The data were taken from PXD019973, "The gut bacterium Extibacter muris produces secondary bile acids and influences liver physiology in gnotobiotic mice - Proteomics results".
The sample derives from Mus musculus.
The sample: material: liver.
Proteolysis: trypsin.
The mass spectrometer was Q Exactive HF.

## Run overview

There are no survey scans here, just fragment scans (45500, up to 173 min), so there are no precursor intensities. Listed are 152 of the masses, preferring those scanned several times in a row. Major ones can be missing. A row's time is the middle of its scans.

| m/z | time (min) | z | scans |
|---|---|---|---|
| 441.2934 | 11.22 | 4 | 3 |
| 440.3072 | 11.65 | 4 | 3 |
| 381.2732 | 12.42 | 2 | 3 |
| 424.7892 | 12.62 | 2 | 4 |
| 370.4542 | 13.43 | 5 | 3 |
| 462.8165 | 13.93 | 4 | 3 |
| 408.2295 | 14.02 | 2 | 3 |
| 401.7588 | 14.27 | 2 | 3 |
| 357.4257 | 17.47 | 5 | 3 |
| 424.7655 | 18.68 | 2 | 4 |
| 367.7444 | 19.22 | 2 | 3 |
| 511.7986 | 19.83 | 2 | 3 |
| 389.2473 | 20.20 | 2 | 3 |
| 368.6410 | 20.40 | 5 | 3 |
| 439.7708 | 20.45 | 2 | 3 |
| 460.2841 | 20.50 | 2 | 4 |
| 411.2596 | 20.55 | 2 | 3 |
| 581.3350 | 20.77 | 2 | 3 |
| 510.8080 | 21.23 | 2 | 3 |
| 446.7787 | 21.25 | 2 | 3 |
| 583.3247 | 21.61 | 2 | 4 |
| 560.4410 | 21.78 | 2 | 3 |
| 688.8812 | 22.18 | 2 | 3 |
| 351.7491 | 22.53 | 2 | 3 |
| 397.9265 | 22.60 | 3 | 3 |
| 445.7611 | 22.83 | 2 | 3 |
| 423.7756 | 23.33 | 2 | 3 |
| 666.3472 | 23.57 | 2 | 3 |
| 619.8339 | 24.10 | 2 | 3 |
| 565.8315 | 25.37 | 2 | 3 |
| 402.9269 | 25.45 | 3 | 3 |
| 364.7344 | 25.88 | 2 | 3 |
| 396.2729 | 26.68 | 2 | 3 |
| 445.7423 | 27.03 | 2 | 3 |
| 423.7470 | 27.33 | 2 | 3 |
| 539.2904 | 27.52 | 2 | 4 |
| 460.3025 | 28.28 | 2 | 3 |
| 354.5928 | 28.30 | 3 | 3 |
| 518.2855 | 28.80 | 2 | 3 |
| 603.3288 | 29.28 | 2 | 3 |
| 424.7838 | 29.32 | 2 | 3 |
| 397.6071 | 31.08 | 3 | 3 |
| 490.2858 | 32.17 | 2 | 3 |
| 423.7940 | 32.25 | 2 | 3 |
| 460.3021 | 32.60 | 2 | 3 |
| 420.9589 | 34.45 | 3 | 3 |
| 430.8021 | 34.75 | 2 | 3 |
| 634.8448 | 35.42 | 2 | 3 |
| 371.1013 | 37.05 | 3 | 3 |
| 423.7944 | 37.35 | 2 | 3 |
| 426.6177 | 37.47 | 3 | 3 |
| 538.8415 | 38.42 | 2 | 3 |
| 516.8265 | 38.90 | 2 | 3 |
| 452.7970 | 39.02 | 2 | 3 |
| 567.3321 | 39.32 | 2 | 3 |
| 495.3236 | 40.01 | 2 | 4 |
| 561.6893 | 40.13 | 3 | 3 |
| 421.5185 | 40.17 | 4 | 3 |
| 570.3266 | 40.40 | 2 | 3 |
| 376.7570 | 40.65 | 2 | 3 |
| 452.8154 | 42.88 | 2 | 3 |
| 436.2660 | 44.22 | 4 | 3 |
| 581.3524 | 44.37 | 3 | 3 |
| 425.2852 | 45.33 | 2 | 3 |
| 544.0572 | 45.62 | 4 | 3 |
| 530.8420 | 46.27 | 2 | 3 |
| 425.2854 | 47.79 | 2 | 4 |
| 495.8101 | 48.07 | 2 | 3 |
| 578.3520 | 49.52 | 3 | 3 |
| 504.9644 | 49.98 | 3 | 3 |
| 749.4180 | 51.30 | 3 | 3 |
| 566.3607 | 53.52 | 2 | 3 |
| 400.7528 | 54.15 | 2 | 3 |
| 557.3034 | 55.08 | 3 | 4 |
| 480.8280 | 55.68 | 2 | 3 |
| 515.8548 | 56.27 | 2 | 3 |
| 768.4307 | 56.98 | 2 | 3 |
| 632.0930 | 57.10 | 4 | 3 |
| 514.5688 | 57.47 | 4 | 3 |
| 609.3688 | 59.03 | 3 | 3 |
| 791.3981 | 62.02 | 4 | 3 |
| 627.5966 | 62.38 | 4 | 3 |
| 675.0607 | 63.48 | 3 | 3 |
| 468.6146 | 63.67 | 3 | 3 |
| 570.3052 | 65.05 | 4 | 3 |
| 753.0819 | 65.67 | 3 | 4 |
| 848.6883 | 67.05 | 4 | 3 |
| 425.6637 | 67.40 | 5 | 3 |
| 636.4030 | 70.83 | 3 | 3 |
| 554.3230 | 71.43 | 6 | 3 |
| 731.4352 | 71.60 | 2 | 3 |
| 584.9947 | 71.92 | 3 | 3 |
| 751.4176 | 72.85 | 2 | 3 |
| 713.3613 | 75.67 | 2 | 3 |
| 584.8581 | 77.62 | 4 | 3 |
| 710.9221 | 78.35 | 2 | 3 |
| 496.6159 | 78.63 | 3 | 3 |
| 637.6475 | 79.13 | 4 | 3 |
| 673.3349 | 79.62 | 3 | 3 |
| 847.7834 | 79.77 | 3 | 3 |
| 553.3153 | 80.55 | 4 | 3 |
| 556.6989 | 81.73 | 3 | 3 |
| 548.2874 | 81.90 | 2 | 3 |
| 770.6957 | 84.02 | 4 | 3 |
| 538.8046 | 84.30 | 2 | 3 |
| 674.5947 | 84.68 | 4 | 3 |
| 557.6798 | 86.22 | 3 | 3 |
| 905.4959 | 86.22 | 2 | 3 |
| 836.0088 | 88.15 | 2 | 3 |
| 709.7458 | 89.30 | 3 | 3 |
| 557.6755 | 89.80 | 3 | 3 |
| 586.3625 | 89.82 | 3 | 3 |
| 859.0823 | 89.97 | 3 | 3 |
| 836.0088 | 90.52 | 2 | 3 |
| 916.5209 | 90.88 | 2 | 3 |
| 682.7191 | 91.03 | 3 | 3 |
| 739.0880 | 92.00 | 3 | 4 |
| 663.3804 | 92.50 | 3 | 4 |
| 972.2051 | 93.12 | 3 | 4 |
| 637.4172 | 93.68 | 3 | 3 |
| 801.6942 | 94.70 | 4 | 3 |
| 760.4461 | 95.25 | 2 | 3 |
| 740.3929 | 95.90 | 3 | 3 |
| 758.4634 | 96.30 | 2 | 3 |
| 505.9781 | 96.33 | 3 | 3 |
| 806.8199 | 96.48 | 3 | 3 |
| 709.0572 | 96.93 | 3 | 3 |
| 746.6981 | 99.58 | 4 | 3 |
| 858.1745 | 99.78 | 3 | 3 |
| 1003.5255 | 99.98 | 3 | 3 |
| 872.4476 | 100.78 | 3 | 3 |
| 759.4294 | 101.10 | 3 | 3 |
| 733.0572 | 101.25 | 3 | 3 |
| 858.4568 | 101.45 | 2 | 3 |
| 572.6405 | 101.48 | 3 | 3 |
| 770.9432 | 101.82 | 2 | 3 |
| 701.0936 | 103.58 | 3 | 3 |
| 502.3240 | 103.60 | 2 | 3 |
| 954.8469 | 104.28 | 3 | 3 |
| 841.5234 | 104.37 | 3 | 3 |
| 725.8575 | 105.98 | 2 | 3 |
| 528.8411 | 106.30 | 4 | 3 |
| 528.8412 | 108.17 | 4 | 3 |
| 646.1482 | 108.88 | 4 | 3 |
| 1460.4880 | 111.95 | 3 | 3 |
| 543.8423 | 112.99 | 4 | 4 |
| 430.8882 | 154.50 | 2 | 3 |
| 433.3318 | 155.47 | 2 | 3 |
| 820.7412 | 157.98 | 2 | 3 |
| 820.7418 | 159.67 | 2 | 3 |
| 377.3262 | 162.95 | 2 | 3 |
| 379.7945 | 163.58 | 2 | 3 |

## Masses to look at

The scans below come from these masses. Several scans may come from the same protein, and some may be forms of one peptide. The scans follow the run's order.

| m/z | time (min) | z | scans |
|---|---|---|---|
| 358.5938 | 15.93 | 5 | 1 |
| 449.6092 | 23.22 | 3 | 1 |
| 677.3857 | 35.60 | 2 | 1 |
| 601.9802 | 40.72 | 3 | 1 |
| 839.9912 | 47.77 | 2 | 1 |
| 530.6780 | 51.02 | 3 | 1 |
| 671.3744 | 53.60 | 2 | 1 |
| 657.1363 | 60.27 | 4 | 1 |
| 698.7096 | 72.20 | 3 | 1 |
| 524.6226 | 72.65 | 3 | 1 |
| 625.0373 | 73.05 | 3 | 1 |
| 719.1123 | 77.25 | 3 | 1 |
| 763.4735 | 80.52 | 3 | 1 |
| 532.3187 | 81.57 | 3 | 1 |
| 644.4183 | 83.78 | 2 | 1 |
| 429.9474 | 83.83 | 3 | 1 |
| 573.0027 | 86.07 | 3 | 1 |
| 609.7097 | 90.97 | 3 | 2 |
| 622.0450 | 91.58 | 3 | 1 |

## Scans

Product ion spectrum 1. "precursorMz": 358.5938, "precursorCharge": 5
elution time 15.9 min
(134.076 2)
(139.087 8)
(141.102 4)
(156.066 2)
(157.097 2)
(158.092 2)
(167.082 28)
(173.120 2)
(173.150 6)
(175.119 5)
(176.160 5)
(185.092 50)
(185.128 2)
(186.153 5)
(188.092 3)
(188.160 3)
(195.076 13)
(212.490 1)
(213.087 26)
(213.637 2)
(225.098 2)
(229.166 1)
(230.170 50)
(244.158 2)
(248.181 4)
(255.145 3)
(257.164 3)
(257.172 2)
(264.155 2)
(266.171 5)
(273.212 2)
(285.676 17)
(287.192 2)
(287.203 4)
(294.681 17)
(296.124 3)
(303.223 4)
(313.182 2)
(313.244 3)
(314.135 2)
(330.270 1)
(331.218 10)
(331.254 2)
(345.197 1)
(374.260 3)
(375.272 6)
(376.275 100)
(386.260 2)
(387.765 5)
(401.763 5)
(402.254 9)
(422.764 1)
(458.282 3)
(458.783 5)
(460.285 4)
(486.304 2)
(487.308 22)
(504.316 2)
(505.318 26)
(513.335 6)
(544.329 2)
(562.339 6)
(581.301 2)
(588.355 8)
Ion assignments: {"376.275": "y1 +K[TMT6plex]", "513.335": "y2 +H", "257.172": "y2++", "581.301": "y8++", "331.218": "b1 +[TMT6plex]-T", "402.254": "b2 +A", "303.223": "a1", "374.260": "a2", "296.124": "internal EPS-H2O", "314.135": "internal EPS", "230.170": "intact tag"}
Peptide matches:
#1 [TMT6plex]-TAEPSEAHSHHK[TMT6plex]	90%
From: Selenoprotein P (Selenop, P70274)

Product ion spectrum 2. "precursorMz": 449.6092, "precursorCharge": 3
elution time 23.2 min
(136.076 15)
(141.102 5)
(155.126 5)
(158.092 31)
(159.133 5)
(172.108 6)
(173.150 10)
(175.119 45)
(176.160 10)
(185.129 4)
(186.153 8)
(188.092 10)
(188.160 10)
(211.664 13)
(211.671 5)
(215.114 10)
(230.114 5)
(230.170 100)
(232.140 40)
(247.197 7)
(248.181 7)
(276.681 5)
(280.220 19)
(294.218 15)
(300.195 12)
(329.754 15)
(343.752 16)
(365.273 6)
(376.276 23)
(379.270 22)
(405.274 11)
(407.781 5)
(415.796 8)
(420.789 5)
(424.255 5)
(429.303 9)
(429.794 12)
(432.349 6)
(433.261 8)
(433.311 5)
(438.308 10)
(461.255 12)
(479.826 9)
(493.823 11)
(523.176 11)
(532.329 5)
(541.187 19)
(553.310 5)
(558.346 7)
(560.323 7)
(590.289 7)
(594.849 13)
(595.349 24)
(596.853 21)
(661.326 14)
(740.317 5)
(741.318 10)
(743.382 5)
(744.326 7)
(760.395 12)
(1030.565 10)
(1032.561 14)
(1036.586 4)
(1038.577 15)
Ion assignments: {"175.119": "y1 +R", "232.140": "y2 +G", "590.289": "y5 +TQE", "661.326": "y6 +A", "760.395": "y7 +V", "294.218": "b1++ +[TMT6plex]-K[TMT6plex]", "343.752": "b2++ +V", "379.270": "b3++ +A", "429.794": "b4++ +T", "493.823": "b5++ +Q", "558.346": "b6++ +E", "158.092": "y1-NH3", "215.114": "y2-NH3", "420.789": "b4-H2O++", "230.170": "intact tag"}
Peptide matches:
#1 [TMT6plex]-K[TMT6plex]VATQEGR	99%
From: Solute carrier organic anion transporter family member 1A1 (Slco1a1, Q9QXZ6)

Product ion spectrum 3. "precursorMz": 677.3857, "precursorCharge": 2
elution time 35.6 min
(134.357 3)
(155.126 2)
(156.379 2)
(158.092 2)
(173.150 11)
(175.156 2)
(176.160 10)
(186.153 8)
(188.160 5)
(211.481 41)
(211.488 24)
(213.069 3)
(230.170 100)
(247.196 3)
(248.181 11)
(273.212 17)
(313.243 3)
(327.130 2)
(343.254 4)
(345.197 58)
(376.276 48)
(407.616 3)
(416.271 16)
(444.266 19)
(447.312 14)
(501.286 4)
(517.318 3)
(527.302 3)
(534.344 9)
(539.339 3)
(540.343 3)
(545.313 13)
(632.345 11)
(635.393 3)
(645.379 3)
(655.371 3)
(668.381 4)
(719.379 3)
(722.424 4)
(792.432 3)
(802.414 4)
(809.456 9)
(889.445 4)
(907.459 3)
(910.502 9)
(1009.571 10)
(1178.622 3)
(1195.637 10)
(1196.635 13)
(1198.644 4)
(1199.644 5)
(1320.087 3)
Ion assignments: {"376.276": "y1 +K[TMT6plex]", "447.312": "y2 +A", "534.344": "y3 +S", "635.393": "y4 +T", "722.424": "y5 +S", "809.456": "y6 +S", "910.502": "y7 +T", "1009.571": "y8 +V", "345.197": "b1 +[TMT6plex]-D", "444.266": "b2 +V", "545.313": "b3 +T", "632.345": "b4 +S", "719.379": "b5 +S", "907.459": "b7 +TS", "792.432": "y6-NH3", "527.302": "b3-H2O", "802.414": "b6-H2O", "889.445": "b7-H2O", "416.271": "a2", "517.318": "a3", "668.381": "prec-H2O++", "230.170": "intact tag"}
Peptide matches:
#1 [TMT6plex]-DVTSSTSAK[TMT6plex]	99%
From: UPF0688 protein C1orf174 homolog (Q80WR5)

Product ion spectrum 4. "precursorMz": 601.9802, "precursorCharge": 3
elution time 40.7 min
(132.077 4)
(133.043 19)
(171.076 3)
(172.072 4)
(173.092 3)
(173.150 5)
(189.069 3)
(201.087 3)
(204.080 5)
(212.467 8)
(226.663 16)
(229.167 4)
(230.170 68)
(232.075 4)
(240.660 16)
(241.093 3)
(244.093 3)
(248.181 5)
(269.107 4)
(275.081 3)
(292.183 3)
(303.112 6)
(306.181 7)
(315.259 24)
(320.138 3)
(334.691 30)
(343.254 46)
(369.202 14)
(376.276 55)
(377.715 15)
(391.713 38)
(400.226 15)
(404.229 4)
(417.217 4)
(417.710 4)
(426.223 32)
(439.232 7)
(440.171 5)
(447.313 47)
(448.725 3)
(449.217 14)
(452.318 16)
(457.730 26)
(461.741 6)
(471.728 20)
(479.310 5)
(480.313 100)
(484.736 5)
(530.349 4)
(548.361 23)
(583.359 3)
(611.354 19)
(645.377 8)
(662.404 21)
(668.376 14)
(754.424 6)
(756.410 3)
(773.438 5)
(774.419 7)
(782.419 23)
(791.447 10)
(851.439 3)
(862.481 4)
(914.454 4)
Ion assignments: {"376.276": "y1 +K[TMT6plex]", "447.313": "y2 +A", "548.361": "y3 +T", "662.404": "y4 +N", "791.447": "y5 +E", "862.481": "y6 +A", "343.254": "b1 +[TMT6plex]-I", "480.313": "b2 +H", "240.660": "b2++", "611.354": "b3 +M", "306.181": "b3++", "668.376": "b4 +G", "334.691": "b4++", "782.419": "b5 +N", "391.713": "b5++", "471.728": "b6++ +C[Carbamidomethyl]", "530.349": "y3-H2O", "645.377": "y4-NH3", "773.438": "y5-H2O", "774.419": "y5-NH3", "315.259": "a1", "452.318": "a2", "583.359": "a3", "754.424": "a5", "172.072": "internal GN", "173.092": "internal TA", "189.069": "internal MG", "201.087": "internal AE", "204.080": "internal C[Carbamidomethyl]A-CO", "232.075": "internal C[Carbamidomethyl]A", "244.093": "internal EN", "269.107": "internal HM", "275.081": "internal NC[Carbamidomethyl]", "303.112": "internal MGN", "440.171": "internal HMGN", "133.043": "imm. C(cam)", "230.170": "intact tag"}
Peptide matches:
#1 [TMT6plex]-IHMGNC[Carbamidomethyl]AENTAK[TMT6plex]	99%
From: Acetyl-CoA acetyltransferase, mitochondrial (Acat1, Q8QZT1)

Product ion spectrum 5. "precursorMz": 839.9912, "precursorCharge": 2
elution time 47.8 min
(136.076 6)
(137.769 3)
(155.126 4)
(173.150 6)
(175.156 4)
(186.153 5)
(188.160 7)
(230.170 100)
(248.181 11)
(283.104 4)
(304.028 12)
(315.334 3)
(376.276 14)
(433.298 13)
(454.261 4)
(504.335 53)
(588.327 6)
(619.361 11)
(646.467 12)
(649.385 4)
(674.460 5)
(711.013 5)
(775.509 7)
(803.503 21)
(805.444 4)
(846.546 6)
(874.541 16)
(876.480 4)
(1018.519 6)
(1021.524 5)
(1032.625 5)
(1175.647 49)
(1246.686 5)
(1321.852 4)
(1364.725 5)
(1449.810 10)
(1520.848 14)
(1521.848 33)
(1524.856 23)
Ion assignments: {"376.276": "y1 +K[TMT6plex]", "433.298": "y2 +G", "504.335": "y3 +A", "619.361": "y4 +D", "805.444": "y5 +W", "876.480": "y6 +A", "674.460": "b2 +[TMT6plex]-SK[TMT6plex]", "803.503": "b3 +E", "874.541": "b4 +A", "1175.647": "b6 +WD", "588.327": "b6++", "1246.686": "b7 +A", "646.467": "a2", "775.509": "a3", "846.546": "a4", "230.170": "intact tag"}
Peptide matches:
#1 [TMT6plex]-SK[TMT6plex]EAWDAGK[TMT6plex]	99%
From: Acetyl-CoA acetyltransferase, mitochondrial (Acat1, Q8QZT1)

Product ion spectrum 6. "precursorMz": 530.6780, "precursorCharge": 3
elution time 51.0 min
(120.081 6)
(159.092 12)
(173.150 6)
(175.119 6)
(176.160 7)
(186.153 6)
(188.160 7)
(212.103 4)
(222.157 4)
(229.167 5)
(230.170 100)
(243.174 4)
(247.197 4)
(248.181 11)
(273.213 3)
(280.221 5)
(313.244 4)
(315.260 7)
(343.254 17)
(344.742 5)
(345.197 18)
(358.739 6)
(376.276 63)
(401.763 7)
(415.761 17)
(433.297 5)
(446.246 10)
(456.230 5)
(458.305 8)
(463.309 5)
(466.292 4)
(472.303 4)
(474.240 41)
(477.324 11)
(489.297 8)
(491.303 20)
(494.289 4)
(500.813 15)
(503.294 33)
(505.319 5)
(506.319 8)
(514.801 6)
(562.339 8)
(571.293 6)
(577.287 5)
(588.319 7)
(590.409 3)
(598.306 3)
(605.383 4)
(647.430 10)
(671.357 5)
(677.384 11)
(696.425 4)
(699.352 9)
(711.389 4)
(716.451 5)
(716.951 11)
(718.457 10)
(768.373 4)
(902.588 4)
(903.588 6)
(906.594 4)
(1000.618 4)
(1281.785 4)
Ion assignments: {"376.276": "y1 +K[TMT6plex]", "477.324": "y2 +T", "590.409": "y3 +I", "647.430": "y4 +G", "358.739": "b2++ +[TMT6plex]-K[TMT6plex]E", "415.761": "b3++ +N", "472.303": "b4++ +L", "1000.618": "b5 +G", "500.813": "b5++", "230.170": "intact tag"}
Peptide matches:
#1 [TMT6plex]-K[TMT6plex]ENLGITK[TMT6plex]	99%
From: Solute carrier organic anion transporter family member 1A1 (Slco1a1, Q9QXZ6)

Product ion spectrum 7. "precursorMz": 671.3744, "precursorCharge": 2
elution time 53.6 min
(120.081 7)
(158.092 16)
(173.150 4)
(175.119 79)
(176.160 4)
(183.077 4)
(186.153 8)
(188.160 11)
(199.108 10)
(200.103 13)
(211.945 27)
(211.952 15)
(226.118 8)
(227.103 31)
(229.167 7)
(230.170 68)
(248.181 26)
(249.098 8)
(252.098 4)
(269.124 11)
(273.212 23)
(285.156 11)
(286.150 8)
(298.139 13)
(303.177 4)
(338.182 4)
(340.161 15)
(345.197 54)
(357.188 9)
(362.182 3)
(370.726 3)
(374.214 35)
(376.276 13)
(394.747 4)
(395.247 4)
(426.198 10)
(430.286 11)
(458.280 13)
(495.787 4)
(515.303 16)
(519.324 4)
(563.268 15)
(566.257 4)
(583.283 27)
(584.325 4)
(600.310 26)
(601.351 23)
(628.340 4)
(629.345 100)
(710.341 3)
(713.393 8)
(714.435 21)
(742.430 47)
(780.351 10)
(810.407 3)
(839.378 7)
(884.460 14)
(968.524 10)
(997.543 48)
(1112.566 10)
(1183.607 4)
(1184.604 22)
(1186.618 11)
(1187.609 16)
Ion assignments: {"175.119": "y1 +R", "303.177": "y2 +Q", "374.214": "y3 +A", "600.310": "y5 +PE", "713.393": "y6 +L", "884.460": "y8 +GN", "997.543": "y9 +L", "345.197": "b1 +[TMT6plex]-D", "458.280": "b2 +L", "515.303": "b3 +G", "629.345": "b4 +N", "742.430": "b5 +L", "968.524": "b7 +PE", "158.092": "y1-NH3", "286.150": "y2-NH3", "357.188": "y3-NH3", "583.283": "y5-NH3", "810.407": "y7-NH3", "430.286": "a2", "601.351": "a4", "714.435": "a5", "199.108": "internal PE-CO", "200.103": "internal AQ", "227.103": "internal PE", "285.156": "internal LGN", "298.139": "internal PEA", "426.198": "internal PEAQ", "230.170": "intact tag"}
Peptide matches:
#1 [TMT6plex]-DLGNLPEAQR	90%
From: Starch-binding domain-containing protein 1 (Stbd1, Q8C7E7)
Probably mixed in: [TMT6plex]-SMDFEEAER [z=2] - b3 563.268, b4 710.341, y6 780.351, b5 839.378

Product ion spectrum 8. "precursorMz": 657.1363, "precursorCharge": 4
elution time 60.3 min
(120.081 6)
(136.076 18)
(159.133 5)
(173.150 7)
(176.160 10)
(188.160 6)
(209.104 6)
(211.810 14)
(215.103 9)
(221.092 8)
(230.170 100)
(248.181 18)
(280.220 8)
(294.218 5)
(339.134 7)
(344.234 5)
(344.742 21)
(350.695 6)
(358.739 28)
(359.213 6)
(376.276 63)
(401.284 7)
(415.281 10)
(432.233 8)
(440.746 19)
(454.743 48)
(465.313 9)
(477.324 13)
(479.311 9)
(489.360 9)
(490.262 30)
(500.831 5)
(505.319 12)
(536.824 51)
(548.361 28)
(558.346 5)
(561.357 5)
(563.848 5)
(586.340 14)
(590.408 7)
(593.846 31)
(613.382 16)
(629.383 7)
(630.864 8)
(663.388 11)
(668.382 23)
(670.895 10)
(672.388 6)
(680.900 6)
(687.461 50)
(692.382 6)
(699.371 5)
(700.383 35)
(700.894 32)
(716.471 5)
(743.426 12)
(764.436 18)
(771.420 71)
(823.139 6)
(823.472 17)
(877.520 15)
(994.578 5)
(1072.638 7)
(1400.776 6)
Ion assignments: {"376.276": "y1 +K[TMT6plex]", "505.319": "y2 +E", "668.382": "y3 +Y", "563.848": "y5++ +TK[TMT6plex]", "613.382": "y6++ +V", "670.895": "y7++ +D", "294.218": "b1++ +[TMT6plex]-K[TMT6plex]", "716.471": "b2 +E", "358.739": "b2++", "415.281": "b3++ +L", "479.311": "b4++ +Q", "1072.638": "b5 +D", "536.824": "b5++", "593.846": "b6++ +N", "1400.776": "b8 +VD", "700.894": "b8++", "692.382": "b8-NH3++", "136.076": "imm. Y", "230.170": "intact tag"}
Peptide matches:
#1 [TMT6plex]-K[TMT6plex]ELQDNVDVTK[TMT6plex]YEK[TMT6plex]	99%
From: Solute carrier organic anion transporter family member 1A1 (Slco1a1, Q9QXZ6)

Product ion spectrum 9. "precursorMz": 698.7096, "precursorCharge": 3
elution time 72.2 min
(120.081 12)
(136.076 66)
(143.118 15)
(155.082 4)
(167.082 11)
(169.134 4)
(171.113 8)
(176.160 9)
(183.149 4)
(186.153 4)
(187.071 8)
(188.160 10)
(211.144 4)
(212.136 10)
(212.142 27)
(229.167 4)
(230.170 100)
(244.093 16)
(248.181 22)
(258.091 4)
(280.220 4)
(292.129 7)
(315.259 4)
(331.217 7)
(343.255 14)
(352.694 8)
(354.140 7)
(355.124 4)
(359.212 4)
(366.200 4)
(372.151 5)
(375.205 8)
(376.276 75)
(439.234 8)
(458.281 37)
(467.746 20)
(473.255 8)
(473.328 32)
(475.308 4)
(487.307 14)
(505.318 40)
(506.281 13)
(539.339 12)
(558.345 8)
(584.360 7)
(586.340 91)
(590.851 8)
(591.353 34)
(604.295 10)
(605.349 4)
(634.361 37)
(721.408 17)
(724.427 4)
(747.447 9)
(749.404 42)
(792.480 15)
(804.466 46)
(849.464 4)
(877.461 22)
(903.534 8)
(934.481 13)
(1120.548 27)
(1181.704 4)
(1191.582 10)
Ion assignments: {"376.276": "y1 +K[TMT6plex]", "505.318": "y2 +E", "634.361": "y3 +E", "747.447": "y4 +L", "804.466": "y5 +G", "903.534": "y6 +V", "343.255": "b1 +[TMT6plex]-I", "458.281": "b2 +D", "586.340": "b3 +Q", "749.404": "b4 +Y", "877.461": "b5 +Q", "934.481": "b6 +G", "1120.548": "b8 +AD", "1191.582": "b9 +A", "487.307": "y2-H2O", "315.259": "a1", "558.345": "a3", "721.408": "a4", "849.464": "a5", "143.118": "internal AV-CO", "171.113": "internal AV", "187.071": "internal AD", "244.093": "internal DQ", "292.129": "internal QY", "372.151": "internal QGAD", "136.076": "imm. Y", "230.170": "intact tag"}
Peptide matches:
#1 [TMT6plex]-IDQYQGADAVGLEEK[TMT6plex]	99%
From: Thioredoxin-like protein 1 (Txnl1, Q8CDN6)

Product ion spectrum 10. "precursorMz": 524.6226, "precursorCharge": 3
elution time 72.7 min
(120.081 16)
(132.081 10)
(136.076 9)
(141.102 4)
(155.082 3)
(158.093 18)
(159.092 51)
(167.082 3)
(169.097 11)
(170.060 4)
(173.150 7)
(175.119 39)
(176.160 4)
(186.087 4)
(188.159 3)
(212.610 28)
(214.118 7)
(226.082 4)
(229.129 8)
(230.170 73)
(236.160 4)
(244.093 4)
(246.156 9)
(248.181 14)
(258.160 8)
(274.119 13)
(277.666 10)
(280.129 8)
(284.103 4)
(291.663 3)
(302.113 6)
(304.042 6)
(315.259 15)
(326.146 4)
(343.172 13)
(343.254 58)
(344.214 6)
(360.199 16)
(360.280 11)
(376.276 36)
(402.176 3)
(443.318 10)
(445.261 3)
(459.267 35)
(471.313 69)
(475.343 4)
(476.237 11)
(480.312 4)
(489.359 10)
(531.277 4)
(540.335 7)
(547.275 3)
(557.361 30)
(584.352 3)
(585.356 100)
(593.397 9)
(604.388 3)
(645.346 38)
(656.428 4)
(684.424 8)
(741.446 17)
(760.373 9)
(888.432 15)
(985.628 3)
Ion assignments: {"175.119": "y1 +R", "246.156": "y2 +A", "360.199": "y3 +N", "459.267": "y4 +V", "645.346": "y5 +W", "760.373": "y6 +D", "888.432": "y8 +GA", "343.254": "b1 +[TMT6plex]-L", "471.313": "b2 +Q", "585.356": "b3 +N", "684.424": "b4 +V", "741.446": "b5 +G", "158.093": "y1-NH3", "229.129": "y2-NH3", "343.172": "y3-NH3", "315.259": "a1", "443.318": "a2", "557.361": "a3", "656.428": "a4", "186.087": "internal NA", "214.118": "internal NV", "244.093": "internal GAD", "274.119": "internal DW-CO", "302.113": "internal DW", "159.092": "imm. W", "230.170": "intact tag"}
Peptide matches:
#1 [TMT6plex]-LQNVGADWVNAR	99%
From: Starch-binding domain-containing protein 1 (Stbd1, Q8C7E7)

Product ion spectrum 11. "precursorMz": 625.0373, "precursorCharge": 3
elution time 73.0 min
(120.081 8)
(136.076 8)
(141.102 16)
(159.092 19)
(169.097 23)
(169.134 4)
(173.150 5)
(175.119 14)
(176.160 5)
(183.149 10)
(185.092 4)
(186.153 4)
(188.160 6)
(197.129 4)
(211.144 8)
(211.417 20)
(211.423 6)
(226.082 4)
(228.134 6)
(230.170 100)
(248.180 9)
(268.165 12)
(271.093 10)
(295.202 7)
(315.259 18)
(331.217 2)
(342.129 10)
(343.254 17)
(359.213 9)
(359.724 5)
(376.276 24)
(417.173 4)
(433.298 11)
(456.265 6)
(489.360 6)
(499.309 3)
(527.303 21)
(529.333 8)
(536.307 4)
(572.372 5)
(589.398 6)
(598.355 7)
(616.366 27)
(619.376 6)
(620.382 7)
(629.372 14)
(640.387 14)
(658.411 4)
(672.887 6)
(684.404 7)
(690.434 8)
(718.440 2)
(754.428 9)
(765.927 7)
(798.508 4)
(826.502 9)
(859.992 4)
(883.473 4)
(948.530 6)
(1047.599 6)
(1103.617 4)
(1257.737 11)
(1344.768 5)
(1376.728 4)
Ion assignments: {"175.119": "y1 +R", "589.398": "y3 +GK[TMT6plex]", "295.202": "y3++", "718.440": "y4 +E", "359.724": "y4++", "948.530": "y6 +TE", "1047.599": "y7 +V", "1257.737": "y9 +PL", "629.372": "y9++", "1344.768": "y10 +S", "672.887": "y10++", "765.927": "y11++ +W", "343.254": "b1 +[TMT6plex]-I", "529.333": "b2 +W", "616.366": "b3 +S", "826.502": "b5 +PL", "572.372": "y3-NH3", "598.355": "b3-H2O", "315.259": "a1", "798.508": "a5", "159.092": "imm. W", "230.170": "intact tag"}
Peptide matches:
#1 [TMT6plex]-IWSPLVTEEGK[TMT6plex]R	99%
From: PDZ and LIM domain protein 1 (Pdlim1, O70400)

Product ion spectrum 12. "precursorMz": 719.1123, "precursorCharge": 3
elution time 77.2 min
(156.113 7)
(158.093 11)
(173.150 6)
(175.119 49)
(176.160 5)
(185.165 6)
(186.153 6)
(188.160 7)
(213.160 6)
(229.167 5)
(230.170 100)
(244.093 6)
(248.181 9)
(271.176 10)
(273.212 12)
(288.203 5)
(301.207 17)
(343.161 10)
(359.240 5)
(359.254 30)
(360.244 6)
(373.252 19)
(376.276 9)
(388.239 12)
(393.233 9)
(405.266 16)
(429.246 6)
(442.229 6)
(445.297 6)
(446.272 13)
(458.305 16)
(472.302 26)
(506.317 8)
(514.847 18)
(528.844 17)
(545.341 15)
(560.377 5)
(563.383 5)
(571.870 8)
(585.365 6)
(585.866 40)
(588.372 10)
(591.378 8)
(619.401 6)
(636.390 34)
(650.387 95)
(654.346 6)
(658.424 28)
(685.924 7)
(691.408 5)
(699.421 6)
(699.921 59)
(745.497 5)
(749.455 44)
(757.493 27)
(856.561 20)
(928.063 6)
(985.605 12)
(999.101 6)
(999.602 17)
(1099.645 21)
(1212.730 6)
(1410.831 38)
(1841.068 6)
Ion assignments: {"175.119": "y1 +R", "288.203": "y2 +I", "359.240": "y3 +A", "446.272": "y4 +S", "545.341": "y5 +V", "658.424": "y6 +I", "757.493": "y7 +V", "856.561": "y8 +V", "985.605": "y9 +E", "1099.645": "y10 +N", "1212.730": "y11 +L", "1410.831": "y13 +PT", "928.063": "y15++ +SK[TMT6plex]", "301.207": "b1 +[TMT6plex]-A", "388.239": "b2 +S", "745.497": "b3 +K[TMT6plex]", "373.252": "b3++", "472.302": "b5++ +PT", "528.844": "b6++ +L", "585.866": "b7++ +N", "650.387": "b8++ +E", "699.921": "b9++ +V", "749.455": "b10++ +V", "158.093": "y1-NH3", "271.176": "y2-NH3", "429.246": "y4-NH3", "691.408": "b9-NH3++", "273.212": "a1", "360.244": "a2", "185.165": "internal VI-CO", "213.160": "internal VI", "244.093": "internal NE", "343.161": "internal NEV", "442.229": "internal NEVV", "445.297": "internal SK[TMT6plex]", "654.346": "internal PTLNEV", "230.170": "intact tag"}
Peptide matches:
#1 [TMT6plex]-ASK[TMT6plex]PTLNEVVIVSAIR	99%
From: Acetyl-CoA acetyltransferase, mitochondrial (Acat1, Q8QZT1)

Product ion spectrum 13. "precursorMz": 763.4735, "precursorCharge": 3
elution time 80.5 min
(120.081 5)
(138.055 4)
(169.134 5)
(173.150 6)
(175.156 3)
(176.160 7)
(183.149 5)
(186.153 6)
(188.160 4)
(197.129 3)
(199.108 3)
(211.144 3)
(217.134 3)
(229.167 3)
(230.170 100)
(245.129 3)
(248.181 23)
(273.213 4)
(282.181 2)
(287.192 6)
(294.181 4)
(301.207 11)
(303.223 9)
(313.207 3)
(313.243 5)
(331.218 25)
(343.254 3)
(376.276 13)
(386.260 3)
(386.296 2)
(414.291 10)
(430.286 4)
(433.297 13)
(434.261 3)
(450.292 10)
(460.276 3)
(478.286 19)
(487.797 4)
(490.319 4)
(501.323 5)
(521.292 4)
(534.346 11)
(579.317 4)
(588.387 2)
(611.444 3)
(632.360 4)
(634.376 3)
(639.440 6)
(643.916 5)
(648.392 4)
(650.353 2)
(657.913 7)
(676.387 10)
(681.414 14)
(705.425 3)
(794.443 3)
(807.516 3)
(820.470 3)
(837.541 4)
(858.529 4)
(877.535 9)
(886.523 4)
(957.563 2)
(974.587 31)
Ion assignments: {"376.276": "y1 +K[TMT6plex]", "433.297": "y2 +G", "534.346": "y3 +T", "681.414": "y4 +F", "877.535": "y6 +PV", "974.587": "y7 +P", "487.797": "y7++", "331.218": "b1 +[TMT6plex]-T", "478.286": "b2 +F", "676.387": "b4 +PT", "886.523": "b6 +PI", "957.563": "b7 +A", "657.913": "b8++ +K[TMT6plex]", "460.276": "b2-H2O", "303.223": "a1", "450.292": "a2", "648.392": "a4", "858.529": "a6", "282.181": "internal PIA", "294.181": "internal PPV", "639.440": "internal PIAK[TMT6plex]", "837.541": "internal PTPIAK[TMT6plex]", "120.081": "imm. F", "230.170": "intact tag"}
Peptide matches:
#1 [TMT6plex]-TFPTPIAK[TMT6plex]PPVFTGK[TMT6plex]	99%
From: Lipoamide acyltransferase component of branched-chain alpha-keto acid dehydrogenase complex, mitochondrial (Dbt, P53395)

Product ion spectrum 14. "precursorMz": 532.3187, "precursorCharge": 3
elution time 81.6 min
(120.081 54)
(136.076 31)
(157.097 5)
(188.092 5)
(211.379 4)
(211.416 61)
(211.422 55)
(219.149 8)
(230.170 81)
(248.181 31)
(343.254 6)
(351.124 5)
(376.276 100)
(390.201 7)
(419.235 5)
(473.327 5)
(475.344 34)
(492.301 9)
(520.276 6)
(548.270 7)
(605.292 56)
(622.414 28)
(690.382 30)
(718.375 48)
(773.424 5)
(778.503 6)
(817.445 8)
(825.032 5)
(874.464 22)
Ion assignments: {"376.276": "y1 +K[TMT6plex]", "475.344": "y2 +V", "622.414": "y3 +F", "778.503": "y5 +GV", "390.201": "b1 +[TMT6plex]-C[Carbamidomethyl]", "548.270": "b3 +GT", "605.292": "b4 +G", "718.375": "b5 +I", "817.445": "b6 +V", "874.464": "b7 +G", "520.276": "a3", "690.382": "a5", "157.097": "internal VG", "120.081": "imm. F", "230.170": "intact tag"}
Peptide matches:
#1 [TMT6plex]-C[Carbamidomethyl]GTGIVGVFVK[TMT6plex]	99%
From: PDZ and LIM domain protein 1 (Pdlim1, O70400)

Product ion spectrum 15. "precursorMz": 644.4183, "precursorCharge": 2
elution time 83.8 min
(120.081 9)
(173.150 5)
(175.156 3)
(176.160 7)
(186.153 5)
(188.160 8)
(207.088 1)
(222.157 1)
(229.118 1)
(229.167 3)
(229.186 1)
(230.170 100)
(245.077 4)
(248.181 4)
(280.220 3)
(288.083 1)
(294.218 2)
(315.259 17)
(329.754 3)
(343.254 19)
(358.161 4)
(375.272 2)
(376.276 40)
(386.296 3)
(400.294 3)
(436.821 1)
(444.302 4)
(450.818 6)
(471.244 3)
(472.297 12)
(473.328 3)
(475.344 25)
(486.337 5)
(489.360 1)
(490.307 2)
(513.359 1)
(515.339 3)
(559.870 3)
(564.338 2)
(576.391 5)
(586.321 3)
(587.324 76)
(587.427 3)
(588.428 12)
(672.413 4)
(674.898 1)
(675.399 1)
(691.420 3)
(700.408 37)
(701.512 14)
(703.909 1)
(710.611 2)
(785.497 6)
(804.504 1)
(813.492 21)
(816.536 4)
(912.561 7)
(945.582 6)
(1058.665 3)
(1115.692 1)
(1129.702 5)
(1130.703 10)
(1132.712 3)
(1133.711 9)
Ion assignments: {"376.276": "y1 +K[TMT6plex]", "475.344": "y2 +V", "588.428": "y3 +I", "701.512": "y4 +L", "816.536": "y5 +D", "945.582": "y6 +E", "343.254": "b1 +[TMT6plex]-L", "472.297": "b2 +E", "587.324": "b3 +D", "700.408": "b4 +L", "813.492": "b5 +I", "912.561": "b6 +V", "315.259": "a1", "444.302": "a2", "672.413": "a4", "785.497": "a5", "229.118": "internal DL", "245.077": "internal ED", "358.161": "internal EDL", "471.244": "internal EDLI", "230.170": "intact tag"}
Peptide matches:
#1 [TMT6plex]-LEDLIVK[TMT6plex]	99%
From: Acetyl-CoA acetyltransferase, mitochondrial (Acat1, Q8QZT1)

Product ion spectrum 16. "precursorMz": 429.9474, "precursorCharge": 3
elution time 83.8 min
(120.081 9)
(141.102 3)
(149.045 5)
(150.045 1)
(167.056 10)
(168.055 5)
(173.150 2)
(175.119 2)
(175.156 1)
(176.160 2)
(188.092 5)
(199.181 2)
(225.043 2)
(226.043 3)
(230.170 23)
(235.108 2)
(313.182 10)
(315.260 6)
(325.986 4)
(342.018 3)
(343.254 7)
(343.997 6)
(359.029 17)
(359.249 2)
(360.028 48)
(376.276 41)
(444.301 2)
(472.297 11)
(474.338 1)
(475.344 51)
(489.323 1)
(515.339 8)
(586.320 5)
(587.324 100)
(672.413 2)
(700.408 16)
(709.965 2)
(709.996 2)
The same neutral mass as scan 15, at another charge and at about the same time. Shared peaks include that scan's b1, b2, b3, b4, y1 and y2.
Ion assignments: {"376.276": "y1 +K[TMT6plex]", "475.344": "y2 +V", "343.254": "b1 +[TMT6plex]-L", "472.297": "b2 +E", "587.324": "b3 +D", "700.408": "b4 +L", "359.249": "y1-NH3", "315.260": "a1", "444.301": "a2", "672.413": "a4", "230.170": "intact tag"}
Peptide matches:
#1 [TMT6plex]-LEDLIVK[TMT6plex]	99%
From: Acetyl-CoA acetyltransferase, mitochondrial (Acat1, Q8QZT1)

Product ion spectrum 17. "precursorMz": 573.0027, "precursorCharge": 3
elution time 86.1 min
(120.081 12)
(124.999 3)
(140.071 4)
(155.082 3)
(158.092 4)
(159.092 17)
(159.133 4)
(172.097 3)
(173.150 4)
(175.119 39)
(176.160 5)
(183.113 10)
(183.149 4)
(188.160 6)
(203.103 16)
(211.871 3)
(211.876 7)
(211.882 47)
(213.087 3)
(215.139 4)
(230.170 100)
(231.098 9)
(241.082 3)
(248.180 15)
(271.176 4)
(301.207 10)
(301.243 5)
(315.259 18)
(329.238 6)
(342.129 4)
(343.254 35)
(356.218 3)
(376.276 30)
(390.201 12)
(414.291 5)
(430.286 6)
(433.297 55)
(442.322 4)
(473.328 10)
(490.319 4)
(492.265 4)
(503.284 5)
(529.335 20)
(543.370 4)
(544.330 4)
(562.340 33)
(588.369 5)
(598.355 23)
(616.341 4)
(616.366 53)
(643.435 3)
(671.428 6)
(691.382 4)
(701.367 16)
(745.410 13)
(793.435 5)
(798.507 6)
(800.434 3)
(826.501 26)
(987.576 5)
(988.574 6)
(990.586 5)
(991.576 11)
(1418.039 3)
Relative to scan 11, the neutral mass is about 156.10 Da lighter. Shared peaks include that scan's b1, b2, b3 and b5. Shifted by that mass: that scan's y3 to 433.297 (y2 here), y4 to 562.340 (y3 here).
Ion assignments: {"376.276": "y1 +K[TMT6plex]", "433.297": "y2 +G", "562.340": "y3 +E", "691.382": "y4 +E", "343.254": "b1 +[TMT6plex]-I", "529.335": "b2 +W", "616.366": "b3 +S", "826.501": "b5 +PL", "544.330": "y3-H2O", "598.355": "b3-H2O", "315.259": "a1", "588.369": "a3", "798.507": "a5", "203.103": "internal TE-CO", "213.087": "internal TE-H2O", "231.098": "internal TE", "159.092": "imm. W", "230.170": "intact tag"}
Peptide matches:
#1 [TMT6plex]-IWSPLVTEEGK[TMT6plex]	99%
From: PDZ and LIM domain protein 1 (Pdlim1, O70400)

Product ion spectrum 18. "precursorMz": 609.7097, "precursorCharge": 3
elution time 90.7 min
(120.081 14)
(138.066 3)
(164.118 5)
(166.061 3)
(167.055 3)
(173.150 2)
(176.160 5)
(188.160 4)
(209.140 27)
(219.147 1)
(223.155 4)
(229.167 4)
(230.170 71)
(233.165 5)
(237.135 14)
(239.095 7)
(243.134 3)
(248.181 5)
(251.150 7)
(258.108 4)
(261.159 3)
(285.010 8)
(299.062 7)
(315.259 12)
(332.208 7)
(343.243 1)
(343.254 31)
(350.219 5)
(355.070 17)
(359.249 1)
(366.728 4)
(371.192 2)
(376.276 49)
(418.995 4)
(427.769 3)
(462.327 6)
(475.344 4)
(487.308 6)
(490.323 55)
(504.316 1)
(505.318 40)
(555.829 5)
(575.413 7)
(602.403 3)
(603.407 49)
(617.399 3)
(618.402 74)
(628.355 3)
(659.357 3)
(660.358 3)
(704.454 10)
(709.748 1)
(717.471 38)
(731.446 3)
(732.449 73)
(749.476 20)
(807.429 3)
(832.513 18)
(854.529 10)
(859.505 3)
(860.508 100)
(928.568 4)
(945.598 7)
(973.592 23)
Ion assignments: {"376.276": "y1 +K[TMT6plex]", "505.318": "y2 +E", "618.402": "y3 +L", "717.471": "y4 +V", "854.529": "y5 +H", "427.769": "y5++", "343.254": "b1 +[TMT6plex]-L", "490.323": "b2 +F", "603.407": "b3 +L", "732.449": "b4 +E", "860.508": "b5 +Q", "973.592": "b6 +I", "555.829": "b7++ +H", "359.249": "y1-NH3", "487.308": "y2-H2O", "315.259": "a1", "462.327": "a2", "575.413": "a3", "704.454": "a4", "832.513": "a5", "945.598": "a6", "209.140": "internal HV-CO", "223.155": "internal IH-CO", "233.165": "internal FL-CO", "237.135": "internal HV", "243.134": "internal LE", "251.150": "internal IH", "258.108": "internal EQ", "261.159": "internal FL", "350.219": "internal IHV", "371.192": "internal LEQ", "120.081": "imm. F", "230.170": "intact tag"}
Peptide matches:
#1 [TMT6plex]-LFLEQIHVLEK[TMT6plex]	99%
From: Major urinary protein 2 (Mup2, P11589)

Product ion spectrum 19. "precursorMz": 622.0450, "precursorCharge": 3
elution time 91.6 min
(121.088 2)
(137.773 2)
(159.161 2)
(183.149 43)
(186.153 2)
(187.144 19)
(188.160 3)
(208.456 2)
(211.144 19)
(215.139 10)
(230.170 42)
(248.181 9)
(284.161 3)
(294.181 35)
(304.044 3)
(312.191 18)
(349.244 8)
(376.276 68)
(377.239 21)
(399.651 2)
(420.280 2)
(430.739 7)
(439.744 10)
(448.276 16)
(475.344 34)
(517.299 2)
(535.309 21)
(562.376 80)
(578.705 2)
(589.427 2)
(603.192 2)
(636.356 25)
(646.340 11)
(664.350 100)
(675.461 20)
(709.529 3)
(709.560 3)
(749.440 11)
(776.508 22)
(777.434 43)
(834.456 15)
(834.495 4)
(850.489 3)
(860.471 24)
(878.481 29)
Ion assignments: {"376.276": "y1 +K[TMT6plex]", "475.344": "y2 +V", "562.376": "y3 +S", "675.461": "y4 +I", "776.508": "y5 +T", "377.239": "b1 +[TMT6plex]-F", "448.276": "b2 +A", "535.309": "b3 +S", "664.350": "b4 +E", "777.434": "b5 +I", "878.481": "b6 +T", "517.299": "b3-H2O", "646.340": "b4-H2O", "860.471": "b6-H2O", "349.244": "a1", "420.280": "a2", "636.356": "a4", "749.440": "a5", "850.489": "a6", "183.149": "internal PI-CO", "187.144": "internal IT-CO", "211.144": "internal PI", "215.139": "internal IT", "294.181": "internal ITP-H2O", "312.191": "internal ITP", "230.170": "intact tag"}
Peptide matches:
#1 [TMT6plex]-FASEITPITISVK[TMT6plex]	99%
From: Acetyl-CoA acetyltransferase, mitochondrial (Acat1, Q8QZT1)

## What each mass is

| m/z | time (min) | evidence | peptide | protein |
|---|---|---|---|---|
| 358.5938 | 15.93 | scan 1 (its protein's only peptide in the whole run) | [TMT6plex]-TAEPSEAHSHHK[TMT6plex] | Selenop (rests on one peptide) |
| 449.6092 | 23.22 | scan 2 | [TMT6plex]-K[TMT6plex]VATQEGR | Slco1a1 |
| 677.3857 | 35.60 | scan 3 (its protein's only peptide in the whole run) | [TMT6plex]-DVTSSTSAK[TMT6plex] | UPF0688 protein C1orf174 homolog (Q80WR5) (rests on one peptide) |
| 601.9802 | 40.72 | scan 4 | [TMT6plex]-IHMGNC[Carbamidomethyl]AENTAK[TMT6plex] | Acat1 |
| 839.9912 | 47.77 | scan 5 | [TMT6plex]-SK[TMT6plex]EAWDAGK[TMT6plex] | Acat1 |
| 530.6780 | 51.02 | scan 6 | [TMT6plex]-K[TMT6plex]ENLGITK[TMT6plex] | Slco1a1 |
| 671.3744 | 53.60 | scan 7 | [TMT6plex]-DLGNLPEAQR | Stbd1 |
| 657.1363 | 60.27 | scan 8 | [TMT6plex]-K[TMT6plex]ELQDNVDVTK[TMT6plex]YEK[TMT6plex] | Slco1a1 |
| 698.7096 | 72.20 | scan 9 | [TMT6plex]-IDQYQGADAVGLEEK[TMT6plex] | Txnl1 |
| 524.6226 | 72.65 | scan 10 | [TMT6plex]-LQNVGADWVNAR | Stbd1 |
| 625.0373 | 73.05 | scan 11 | [TMT6plex]-IWSPLVTEEGK[TMT6plex]R | Pdlim1 |
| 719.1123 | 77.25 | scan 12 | [TMT6plex]-ASK[TMT6plex]PTLNEVVIVSAIR | Acat1 |
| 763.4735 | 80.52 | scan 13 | [TMT6plex]-TFPTPIAK[TMT6plex]PPVFTGK[TMT6plex] | Dbt |
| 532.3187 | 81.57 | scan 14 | [TMT6plex]-C[Carbamidomethyl]GTGIVGVFVK[TMT6plex] | Pdlim1 |
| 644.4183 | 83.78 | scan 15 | [TMT6plex]-LEDLIVK[TMT6plex] | Acat1 |
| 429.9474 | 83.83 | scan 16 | [TMT6plex]-LEDLIVK[TMT6plex] | Acat1 |
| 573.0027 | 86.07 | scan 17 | [TMT6plex]-IWSPLVTEEGK[TMT6plex] | Pdlim1 |
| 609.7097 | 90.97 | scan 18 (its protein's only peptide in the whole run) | [TMT6plex]-LFLEQIHVLEK[TMT6plex] | Mup2 (rests on one peptide) |
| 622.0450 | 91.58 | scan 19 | [TMT6plex]-FASEITPITISVK[TMT6plex] | Acat1 |

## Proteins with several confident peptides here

- Scans 2, 6 and 8: 3 peptides of Solute carrier organic anion transporter family member 1A1 (Slco1a1, Q9QXZ6). These scans cover residues 7-14, 273-286 and 296-303 of its 670 residues.
- Scans 4, 5, 12, 15, 16 and 19: 5 peptides of Acetyl-CoA acetyltransferase, mitochondrial (Acat1, Q8QZT1). These scans cover residues 31-46, 172-178, 188-199 and 219-240 of its 424 residues.
- Scans 7 and 10: 2 peptides of Starch-binding domain-containing protein 1 (Stbd1, Q8C7E7). These scans cover residues 92-113 of its 338 residues.
- Scans 11, 14 and 17: 3 peptides of PDZ and LIM domain protein 1 (Pdlim1, O70400). These scans cover residues 88-99 and 261-271 of its 327 residues.